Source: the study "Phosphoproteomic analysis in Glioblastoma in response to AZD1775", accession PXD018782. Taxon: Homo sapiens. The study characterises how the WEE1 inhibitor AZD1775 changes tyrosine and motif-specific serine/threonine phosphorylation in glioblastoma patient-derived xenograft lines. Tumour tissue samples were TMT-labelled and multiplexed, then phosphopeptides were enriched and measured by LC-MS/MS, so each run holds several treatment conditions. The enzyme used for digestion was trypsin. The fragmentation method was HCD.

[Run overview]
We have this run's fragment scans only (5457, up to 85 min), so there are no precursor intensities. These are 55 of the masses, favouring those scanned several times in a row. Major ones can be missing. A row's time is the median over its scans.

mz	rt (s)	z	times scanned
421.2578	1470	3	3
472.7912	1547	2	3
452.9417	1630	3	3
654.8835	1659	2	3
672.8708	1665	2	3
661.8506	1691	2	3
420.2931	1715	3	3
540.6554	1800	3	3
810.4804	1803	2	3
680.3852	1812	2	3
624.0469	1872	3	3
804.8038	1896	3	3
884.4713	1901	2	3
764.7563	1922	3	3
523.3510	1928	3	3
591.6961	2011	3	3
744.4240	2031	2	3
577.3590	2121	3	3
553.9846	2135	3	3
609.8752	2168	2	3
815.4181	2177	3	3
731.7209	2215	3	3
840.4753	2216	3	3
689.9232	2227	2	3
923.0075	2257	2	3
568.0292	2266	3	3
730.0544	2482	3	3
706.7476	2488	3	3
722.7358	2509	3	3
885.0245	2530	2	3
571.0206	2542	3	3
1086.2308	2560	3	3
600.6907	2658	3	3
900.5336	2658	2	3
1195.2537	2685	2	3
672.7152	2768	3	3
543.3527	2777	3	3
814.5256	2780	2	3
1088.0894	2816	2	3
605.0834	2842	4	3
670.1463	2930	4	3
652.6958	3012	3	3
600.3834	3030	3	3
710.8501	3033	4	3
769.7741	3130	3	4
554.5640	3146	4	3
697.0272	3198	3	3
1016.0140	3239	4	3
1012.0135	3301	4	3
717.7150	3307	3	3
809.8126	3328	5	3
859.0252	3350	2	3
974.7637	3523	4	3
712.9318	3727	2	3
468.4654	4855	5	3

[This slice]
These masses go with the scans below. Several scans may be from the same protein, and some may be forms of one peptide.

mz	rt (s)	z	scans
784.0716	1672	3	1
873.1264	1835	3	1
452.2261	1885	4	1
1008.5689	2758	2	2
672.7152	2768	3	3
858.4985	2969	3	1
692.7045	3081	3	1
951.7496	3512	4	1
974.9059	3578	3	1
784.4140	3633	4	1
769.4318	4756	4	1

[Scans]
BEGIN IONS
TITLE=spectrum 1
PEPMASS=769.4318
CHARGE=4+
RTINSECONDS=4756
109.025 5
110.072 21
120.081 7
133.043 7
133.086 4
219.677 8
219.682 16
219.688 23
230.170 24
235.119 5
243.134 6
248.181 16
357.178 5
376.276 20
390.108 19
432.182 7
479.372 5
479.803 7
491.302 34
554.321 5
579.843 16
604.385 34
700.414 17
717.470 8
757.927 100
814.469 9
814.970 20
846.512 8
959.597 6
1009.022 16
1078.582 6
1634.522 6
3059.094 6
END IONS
Candidate sequences: {"(tmt)-EK(tmt)IEAELQDIC(cam)NDVLELLDK(tmt)": "99%"}
Source protein: 14-3-3 protein beta/alpha (YWHAB, P31946)
Labelled peaks: b9++ = 757.93, y2 = 491.30, y3 = 604.39, tag ion = 230.17, y1 = 376.28, int. C(cam)ND = 390.11, b8++ = 700.41, b6++ = 579.84, b13++ = 1009.02, b10++ = 814.47, y4 = 717.47, y5 = 846.51, C(cam) immonium = 133.04, b4++ = 479.80, y6 = 959.60, int. IE = 243.13, int. LQD = 357.18

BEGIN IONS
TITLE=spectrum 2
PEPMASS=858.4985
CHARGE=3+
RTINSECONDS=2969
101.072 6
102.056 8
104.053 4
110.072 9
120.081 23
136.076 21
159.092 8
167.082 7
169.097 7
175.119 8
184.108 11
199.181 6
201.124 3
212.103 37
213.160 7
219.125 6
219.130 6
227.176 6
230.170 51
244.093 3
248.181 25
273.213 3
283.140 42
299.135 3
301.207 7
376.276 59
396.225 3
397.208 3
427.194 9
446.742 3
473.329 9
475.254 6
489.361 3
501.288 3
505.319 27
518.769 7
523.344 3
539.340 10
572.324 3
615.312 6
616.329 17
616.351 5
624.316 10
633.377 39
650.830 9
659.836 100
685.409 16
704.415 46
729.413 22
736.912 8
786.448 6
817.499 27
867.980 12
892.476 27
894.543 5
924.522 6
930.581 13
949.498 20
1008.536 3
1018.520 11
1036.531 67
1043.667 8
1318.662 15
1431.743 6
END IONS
Candidate sequences: {"(tmt)-AWELYGSPNALVLLIAQEK(tmt)": "99%"}
Source protein: Glutathione synthetase (GSS, P48637)
Labelled peaks: b7 = 1036.53, y1 = 376.28, tag ion = 230.17, y4 = 704.42, int. PNA = 283.14, y3 = 633.38, int. PN = 212.10, y2 = 505.32, b5 = 892.48, y5 = 817.50, b4 = 729.41, Y immonium = 136.08, b6 = 949.50, b3 = 616.33, b10 = 1318.66, y6 = 930.58, int. PN-CO = 184.11, b7-H2O = 1018.52, E immonium = 102.06, W immonium = 159.09, y7 = 1043.67, int. LV = 213.16, b1 = 301.21, Q immonium = 101.07, int. LL-CO = 199.18, b11 = 1431.74, int. LL = 227.18, y3-NH3 = 616.35, a7 = 1008.54, int. SPN = 299.14, int. PNAL = 396.23, a1 = 273.21

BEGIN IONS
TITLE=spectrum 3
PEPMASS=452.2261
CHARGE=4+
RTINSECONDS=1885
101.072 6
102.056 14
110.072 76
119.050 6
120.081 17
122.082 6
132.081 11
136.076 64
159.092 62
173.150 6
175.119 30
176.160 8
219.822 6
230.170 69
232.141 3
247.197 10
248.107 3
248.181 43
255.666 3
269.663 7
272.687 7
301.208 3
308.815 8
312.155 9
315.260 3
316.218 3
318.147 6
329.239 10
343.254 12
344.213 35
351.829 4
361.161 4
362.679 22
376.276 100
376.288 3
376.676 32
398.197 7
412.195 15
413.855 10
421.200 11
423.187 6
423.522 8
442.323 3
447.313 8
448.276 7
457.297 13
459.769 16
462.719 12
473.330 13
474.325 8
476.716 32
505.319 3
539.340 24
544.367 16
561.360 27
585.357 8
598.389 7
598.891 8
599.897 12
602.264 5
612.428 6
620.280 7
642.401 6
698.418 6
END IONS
Candidate sequences: {"(tmt)-NLQS(ph)AEEWYK(tmt)": "90%"}
Source protein: Alpha-internexin (INA, Q16352)
Labelled peaks: y1 = 376.28, tag ion = 230.17, Y immonium = 136.08, W immonium = 159.09, b1 = 344.21, y2 = 539.34, E immonium = 102.06, b2 = 457.30, b3 = 585.36, Q immonium = 101.07, y7-H2O++ = 602.26, a1 = 316.22

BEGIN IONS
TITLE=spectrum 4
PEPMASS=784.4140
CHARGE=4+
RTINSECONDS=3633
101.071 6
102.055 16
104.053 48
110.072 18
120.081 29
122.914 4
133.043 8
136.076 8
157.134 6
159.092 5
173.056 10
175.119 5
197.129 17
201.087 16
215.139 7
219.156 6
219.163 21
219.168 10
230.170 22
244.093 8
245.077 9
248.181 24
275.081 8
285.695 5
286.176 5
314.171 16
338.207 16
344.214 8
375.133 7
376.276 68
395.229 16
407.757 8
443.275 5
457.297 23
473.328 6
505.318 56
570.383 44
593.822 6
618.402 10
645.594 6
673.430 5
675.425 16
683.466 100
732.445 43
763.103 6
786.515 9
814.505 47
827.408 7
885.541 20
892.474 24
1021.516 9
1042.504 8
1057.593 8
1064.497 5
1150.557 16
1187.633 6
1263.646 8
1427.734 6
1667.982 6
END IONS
Candidate sequences: {"(tmt)-NILIMAGDEASTIAEIIEEC(cam)GGLEK(tmt)": "99%"}
Source protein: Importin subunit alpha-4 (KPNA3, O00505)
Labelled peaks: b4 = 683.47, y1 = 376.28, y2 = 505.32, M immonium = 104.05, b5 = 814.51, b3 = 570.38, y5 = 732.45, y6 = 892.47, b2 = 457.30, tag ion = 230.17, b6 = 885.54, int. TI-H2O = 197.13, int. IAE = 314.17, y4 = 675.43, y8 = 1150.56, int. EA = 201.09, E immonium = 102.06, y3 = 618.40, int. GD = 173.06, a5 = 786.52, int. DE = 245.08, y7 = 1021.52, y9 = 1263.65, C(cam) immonium = 133.04, int. C(cam)GG = 275.08, b1 = 344.21, b8 = 1057.59, int. AGD = 244.09, int. MAGD = 375.13, int. TI = 215.14, b12-H2O = 1427.73, int. TIA = 286.18

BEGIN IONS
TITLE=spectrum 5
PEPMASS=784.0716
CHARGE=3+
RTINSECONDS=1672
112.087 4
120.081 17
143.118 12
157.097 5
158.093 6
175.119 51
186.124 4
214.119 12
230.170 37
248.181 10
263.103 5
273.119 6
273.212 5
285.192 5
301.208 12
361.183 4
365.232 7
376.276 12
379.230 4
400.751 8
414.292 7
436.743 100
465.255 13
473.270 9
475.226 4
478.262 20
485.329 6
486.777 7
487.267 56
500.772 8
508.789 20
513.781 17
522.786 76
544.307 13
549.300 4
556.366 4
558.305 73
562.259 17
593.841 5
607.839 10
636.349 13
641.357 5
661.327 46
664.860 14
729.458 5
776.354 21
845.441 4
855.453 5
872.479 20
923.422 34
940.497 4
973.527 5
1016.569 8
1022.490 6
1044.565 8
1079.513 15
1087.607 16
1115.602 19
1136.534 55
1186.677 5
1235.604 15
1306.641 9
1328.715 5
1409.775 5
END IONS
Candidate sequences: {"(tmt)-RGTGGVDTAAVGGVFDVSNADR": "99%"}
Source protein: Creatine kinase B-type (CKB, P12277)
Labelled peaks: b7++ = 436.74, b9++ = 522.79, b10++ = 558.31, b8++ = 487.27, y11 = 1136.53, y1 = 175.12, y6 = 661.33, tag ion = 230.17, y8 = 923.42, y7 = 776.35, b8-H2O++ = 478.26, b7 = 872.48, b10 = 1115.60, F immonium = 120.08, y5 = 562.26, b9-H2O++ = 513.78, a10 = 1087.61, y10 = 1079.51, y12 = 1235.60, b13++ = 664.86, b12++ = 636.35, int. GGV = 214.12, b11++ = 607.84, y13 = 1306.64, b9 = 1044.57, a9 = 1016.57, y1-NH3 = 158.09, y9 = 1022.49, y2-NH3 = 273.12, int. FD = 263.10, b14-H2O = 1409.78, b8 = 973.53, b7-NH3 = 855.45, b5-NH3 = 641.36, b13 = 1328.72, int. GV = 157.10, b10-H2O++ = 549.30, y3 = 361.18, y4 = 475.23, b16++ = 845.44, R-NH3 immonium = 112.09, b6++ = 379.23

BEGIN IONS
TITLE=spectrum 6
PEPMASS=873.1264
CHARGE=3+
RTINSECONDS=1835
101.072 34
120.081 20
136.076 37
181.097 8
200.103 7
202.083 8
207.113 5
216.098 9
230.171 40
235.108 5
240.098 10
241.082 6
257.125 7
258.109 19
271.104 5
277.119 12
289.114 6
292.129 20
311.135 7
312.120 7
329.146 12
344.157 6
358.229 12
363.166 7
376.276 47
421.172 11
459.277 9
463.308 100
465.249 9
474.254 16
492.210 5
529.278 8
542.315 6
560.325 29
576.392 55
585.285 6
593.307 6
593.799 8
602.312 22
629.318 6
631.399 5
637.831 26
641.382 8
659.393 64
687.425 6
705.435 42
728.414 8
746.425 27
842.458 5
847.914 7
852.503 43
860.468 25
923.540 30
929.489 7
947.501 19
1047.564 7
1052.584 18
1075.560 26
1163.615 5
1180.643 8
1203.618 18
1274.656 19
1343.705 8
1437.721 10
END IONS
Candidate sequences: {"(tmt)-QTTVSNSQQAYQEAFEISK(tmt)": "99%"}
Source protein: 14-3-3 protein beta/alpha (YWHAB, P31946)
Labelled peaks: y2 = 463.31, b4 = 659.39, y3 = 576.39, y1 = 376.28, y5 = 852.50, y4 = 705.44, tag ion = 230.17, Y immonium = 136.08, Q immonium = 101.07, y6 = 923.54, b3 = 560.33, b5 = 746.43, b8 = 1075.56, b6 = 860.47, F immonium = 120.08, int. YQ = 292.13, b7 = 947.50, b10 = 1274.66, int. QE = 258.11, b9 = 1203.62, y7 = 1052.58, int. QEA = 329.15, int. FE = 277.12, b1 = 358.23, int. YQE = 421.17, int. QE-H2O = 240.10, b11 = 1437.72, b2 = 459.28, int. SQ = 216.10, int. SN = 202.08, b5-H2O = 728.41, y8 = 1180.64, y9 = 1343.71, b4-H2O = 641.38, int. QA = 200.10, b7-H2O = 929.49, a8 = 1047.56, int. QQ = 257.13, int. QAY = 363.17, int. QEA-H2O = 311.14, int. SQQ = 344.16, b3-H2O = 542.32, int. SNS = 289.11, y4-H2O = 687.43, y8-NH3 = 1163.62, int. AY-CO = 207.11, int. SNS-H2O = 271.10, a4 = 631.40, int. AY = 235.11, int. AYQE = 492.21, b6-H2O = 842.46

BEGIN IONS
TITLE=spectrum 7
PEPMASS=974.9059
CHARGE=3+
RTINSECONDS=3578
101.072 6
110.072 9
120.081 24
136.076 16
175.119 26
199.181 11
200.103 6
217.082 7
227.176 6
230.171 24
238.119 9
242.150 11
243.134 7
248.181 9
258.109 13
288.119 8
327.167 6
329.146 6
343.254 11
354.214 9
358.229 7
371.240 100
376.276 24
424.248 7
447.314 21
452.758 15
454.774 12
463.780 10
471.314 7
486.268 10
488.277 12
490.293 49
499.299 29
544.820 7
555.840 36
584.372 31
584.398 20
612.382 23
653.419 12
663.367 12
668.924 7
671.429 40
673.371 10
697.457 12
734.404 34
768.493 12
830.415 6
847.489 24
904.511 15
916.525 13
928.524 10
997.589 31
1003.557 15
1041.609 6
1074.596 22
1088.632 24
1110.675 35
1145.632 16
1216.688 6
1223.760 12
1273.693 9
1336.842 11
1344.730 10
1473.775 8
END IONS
Candidate sequences: {"(tmt)-QLLSPGTALILLEAQAASGFLLDPVR": "99%"}
Source protein: Plectin (PLEC, Q15149)
Labelled peaks: y3 = 371.24, b4 = 671.43, b9 = 1110.68, b8 = 997.59, y1 = 175.12, F immonium = 120.08, tag ion = 230.17, y10 = 1074.60, b3 = 584.40, y11 = 1145.63, y9 = 1003.56, y8 = 916.53, b10 = 1223.76, b4-H2O = 653.42, b11 = 1336.84, int. LL-CO = 199.18, y13 = 1344.73, y4 = 486.27, y3-NH3 = 354.21, y12 = 1273.69, y14 = 1473.78, int. LE = 243.13, b2 = 471.31, b1 = 358.23, int. AQ = 200.10, int. PGTA = 327.17, Q immonium = 101.07, int. LL = 227.18, int. EAQ = 329.15
Looks chimeric with: (tmt)-FQSAAIGALQEASEAYLVGLFEDTNLC(cam)AIHAK(tmt), charge 4, m/z 974.77; its peaks: y1 = 376.28, y2 = 447.31, y3 = 584.37, b4 = 663.37, y4 = 697.46, b5 = 734.40, y5 = 768.49, b6 = 847.49, b7 = 904.51, y6 = 928.52, y7 = 1041.61, b9 = 1088.63, b10 = 1216.69

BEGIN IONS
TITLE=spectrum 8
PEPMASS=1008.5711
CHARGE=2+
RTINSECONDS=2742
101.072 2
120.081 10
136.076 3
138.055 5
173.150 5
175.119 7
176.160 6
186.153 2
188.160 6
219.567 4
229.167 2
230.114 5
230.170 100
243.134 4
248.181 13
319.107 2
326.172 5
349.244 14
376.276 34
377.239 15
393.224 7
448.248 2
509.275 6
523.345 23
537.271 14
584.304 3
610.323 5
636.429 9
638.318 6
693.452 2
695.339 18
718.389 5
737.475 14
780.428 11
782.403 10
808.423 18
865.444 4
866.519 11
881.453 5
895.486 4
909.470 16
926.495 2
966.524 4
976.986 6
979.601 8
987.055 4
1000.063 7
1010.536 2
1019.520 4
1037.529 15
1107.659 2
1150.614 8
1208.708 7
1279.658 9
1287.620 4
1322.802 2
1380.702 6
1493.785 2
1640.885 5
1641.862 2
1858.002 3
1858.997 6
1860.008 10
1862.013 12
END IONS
Candidate sequences: {"(tmt)-FC(cam)TGLTQIETLFK(tmt)": "99%"}
Source protein: Creatine kinase B-type (CKB, P12277)
Labelled peaks: tag ion = 230.17, y1 = 376.28, y2 = 523.35, b5 = 808.42, b4 = 695.34, b6 = 909.47, b7 = 1037.53, b1 = 377.24, b2 = 537.27, a1 = 349.24, y4 = 737.48, y5 = 866.52, a5 = 780.43, F immonium = 120.08, y3 = 636.43, b9 = 1279.66, y6 = 979.60, b8 = 1150.61, y8 = 1208.71, a2 = 509.28, b3 = 638.32, b10 = 1380.70, int. TQ = 230.11, a3 = 610.32, b7-H2O = 1019.52, int. IE = 243.13, y7 = 1107.66, b11 = 1493.79, Q immonium = 101.07, int. C(cam)TG = 319.11
Looks chimeric with: (tmt)-YFAGNLASGGAAGATSLC(cam)FVYPLDFAR, charge 3, m/z 1009.18; its peaks: y1 = 175.12, y3 = 393.22, y6 = 718.39, b5 = 782.40, y7 = 881.45, b6 = 895.49, b7 = 966.52, y10 = 1287.62

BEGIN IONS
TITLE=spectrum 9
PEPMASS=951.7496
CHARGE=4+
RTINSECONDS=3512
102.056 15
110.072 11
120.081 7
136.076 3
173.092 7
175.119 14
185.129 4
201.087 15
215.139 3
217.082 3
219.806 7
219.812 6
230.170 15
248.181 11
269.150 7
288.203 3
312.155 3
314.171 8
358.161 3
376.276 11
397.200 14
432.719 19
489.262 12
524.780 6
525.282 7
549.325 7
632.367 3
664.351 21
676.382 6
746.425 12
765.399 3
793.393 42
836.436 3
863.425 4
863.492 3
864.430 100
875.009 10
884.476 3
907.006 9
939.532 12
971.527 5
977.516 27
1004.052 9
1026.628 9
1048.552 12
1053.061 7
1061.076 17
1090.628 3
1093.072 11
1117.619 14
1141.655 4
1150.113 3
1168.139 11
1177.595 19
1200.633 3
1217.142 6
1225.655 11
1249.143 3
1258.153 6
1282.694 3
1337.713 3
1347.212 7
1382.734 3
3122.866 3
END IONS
Candidate sequences: {"(tmt)-TAFDEAIAELDTLNEESYK(tmt)DSTLIM(ox)QLLR": "99%"}
Source protein: 14-3-3 protein beta/alpha (YWHAB, P31946)
Labelled peaks: b6 = 864.43, b5 = 793.39, b7 = 977.52, b4 = 664.35, b9 = 1177.60, y16-CH4SO++ = 1061.08, tag ion = 230.17, E immonium = 102.06, int. EA = 201.09, y1 = 175.12, y14-CH4SO++ = 939.53, b8 = 1048.55, y16++ = 1093.07, y13-CH4SO++ = 875.01, y9-CH4SO = 1026.63, y13++ = 907.01, int. EAI = 314.17, b3 = 549.33, F immonium = 120.08, int. EA-CO = 173.09, y5 = 676.38, y14++ = 971.53, y10-CH4SO = 1141.66, int. AI = 185.13, int. TL = 215.14, int. DT = 217.08, y9 = 1090.63, y2 = 288.20, y19-NH3++ = 1249.14, Y immonium = 136.08, a5 = 765.40, int. ELD = 358.16, y12++ = 863.49, a6 = 836.44

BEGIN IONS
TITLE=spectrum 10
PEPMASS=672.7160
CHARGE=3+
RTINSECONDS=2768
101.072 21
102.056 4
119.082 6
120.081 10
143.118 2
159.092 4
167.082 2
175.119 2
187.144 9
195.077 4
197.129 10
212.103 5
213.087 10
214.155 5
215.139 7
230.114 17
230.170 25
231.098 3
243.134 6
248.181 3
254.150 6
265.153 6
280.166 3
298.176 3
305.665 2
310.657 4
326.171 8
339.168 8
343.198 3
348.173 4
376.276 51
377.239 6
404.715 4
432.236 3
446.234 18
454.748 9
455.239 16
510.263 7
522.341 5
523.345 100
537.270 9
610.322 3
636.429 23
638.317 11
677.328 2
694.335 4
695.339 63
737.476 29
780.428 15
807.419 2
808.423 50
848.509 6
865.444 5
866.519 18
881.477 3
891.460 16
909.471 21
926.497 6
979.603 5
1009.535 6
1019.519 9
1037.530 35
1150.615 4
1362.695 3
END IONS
The same neutral mass as scan 8, at another charge and at about the same time. The peaks in common include that scan's b7, b8, y1, y2, y3, y4, y5 and y6.
Candidate sequences: {"(tmt)-FC(cam)TGLTQIETLFK(tmt)": "99%"}
Source protein: Creatine kinase B-type (CKB, P12277)
Labelled peaks: y2 = 523.35, b4 = 695.34, y1 = 376.28, b5 = 808.42, b7 = 1037.53, y4 = 737.48, tag ion = 230.17, y3 = 636.43, b6 = 909.47, Q immonium = 101.07, y5 = 866.52, int. TQ = 230.11, b6-H2O = 891.46, a5 = 780.43, b3 = 638.32, int. LT-H2O = 197.13, F immonium = 120.08, int. ET-H2O = 213.09, b7-H2O = 1019.52, int. LT-CO = 187.14, b2 = 537.27, int. LT = 215.14, int. IE = 243.13, b1 = 377.24, y5-H2O = 848.51, a7 = 1009.54, int. TQ-H2O = 212.10, y6 = 979.60, E immonium = 102.06, b8 = 1150.62, a3 = 610.32, a6 = 881.48, b10-H2O = 1362.70, int. LTQ = 343.20, int. ET = 231.10, b4-H2O = 677.33

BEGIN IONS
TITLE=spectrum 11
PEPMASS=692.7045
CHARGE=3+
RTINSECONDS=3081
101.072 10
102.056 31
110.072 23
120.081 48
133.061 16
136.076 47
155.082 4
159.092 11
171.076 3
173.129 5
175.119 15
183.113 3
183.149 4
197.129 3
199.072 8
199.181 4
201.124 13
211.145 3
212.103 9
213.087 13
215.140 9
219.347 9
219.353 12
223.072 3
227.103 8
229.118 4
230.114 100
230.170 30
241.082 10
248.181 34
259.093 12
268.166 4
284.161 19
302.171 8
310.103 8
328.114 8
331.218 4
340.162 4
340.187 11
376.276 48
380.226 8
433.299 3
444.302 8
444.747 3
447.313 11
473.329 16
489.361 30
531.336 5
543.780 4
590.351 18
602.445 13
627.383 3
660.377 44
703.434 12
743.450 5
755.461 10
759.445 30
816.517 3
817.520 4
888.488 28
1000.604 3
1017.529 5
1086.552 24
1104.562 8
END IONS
Candidate sequences: {"(tmt)-TLSEVEESISTLISQPN": "99%"}
Source protein: COMM domain-containing protein 1 (COMMD1, Q8N668)
Labelled peaks: y2 = 230.11, b4 = 660.38, E immonium = 102.06, tag ion = 230.17, b5 = 759.45, b6 = 888.49, b8-H2O = 1086.55, int. IST-H2O = 284.16, y1 = 133.06, y2-NH3 = 213.09, Q immonium = 101.07, y2-H2O = 212.10, b8 = 1104.56, int. IST = 302.17, b2 = 444.30, b7 = 1017.53, b3 = 531.34, y3-H2O = 340.16, b1 = 331.22

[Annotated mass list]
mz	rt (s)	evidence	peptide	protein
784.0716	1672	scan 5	(tmt)-RGTGGVDTAAVGGVFDVSNADR	CKB
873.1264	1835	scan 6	(tmt)-QTTVSNSQQAYQEAFEISK(tmt)	YWHAB
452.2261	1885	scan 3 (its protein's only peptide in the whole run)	(tmt)-NLQS(ph)AEEWYK(tmt)	INA (rests on one peptide)
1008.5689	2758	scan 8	(tmt)-FC(cam)TGLTQIETLFK(tmt)	CKB
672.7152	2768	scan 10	(tmt)-FC(cam)TGLTQIETLFK(tmt)	CKB
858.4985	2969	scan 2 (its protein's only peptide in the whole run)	(tmt)-AWELYGSPNALVLLIAQEK(tmt)	GSS (rests on one peptide)
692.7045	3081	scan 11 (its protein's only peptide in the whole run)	(tmt)-TLSEVEESISTLISQPN	COMMD1 (rests on one peptide)
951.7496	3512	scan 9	(tmt)-TAFDEAIAELDTLNEESYK(tmt)DSTLIM(ox)QLLR	YWHAB
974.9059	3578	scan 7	(tmt)-QLLSPGTALILLEAQAASGFLLDPVR	PLEC
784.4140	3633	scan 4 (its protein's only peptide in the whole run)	(tmt)-NILIMAGDEASTIAEIIEEC(cam)GGLEK(tmt)	KPNA3 (rests on one peptide)
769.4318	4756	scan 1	(tmt)-EK(tmt)IEAELQDIC(cam)NDVLELLDK(tmt)	YWHAB

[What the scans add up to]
- Scans 1, 6 and 9: 3 peptides of 14-3-3 protein beta/alpha (YWHAB, P31946). These scans cover residues 86-105, 141-159 and 196-224 of its 246 residues.
- Scans 5, 8 and 10: 2 peptides of Creatine kinase B-type (CKB, P12277). These scans cover residues 253-265 and 320-341 of its 381 residues.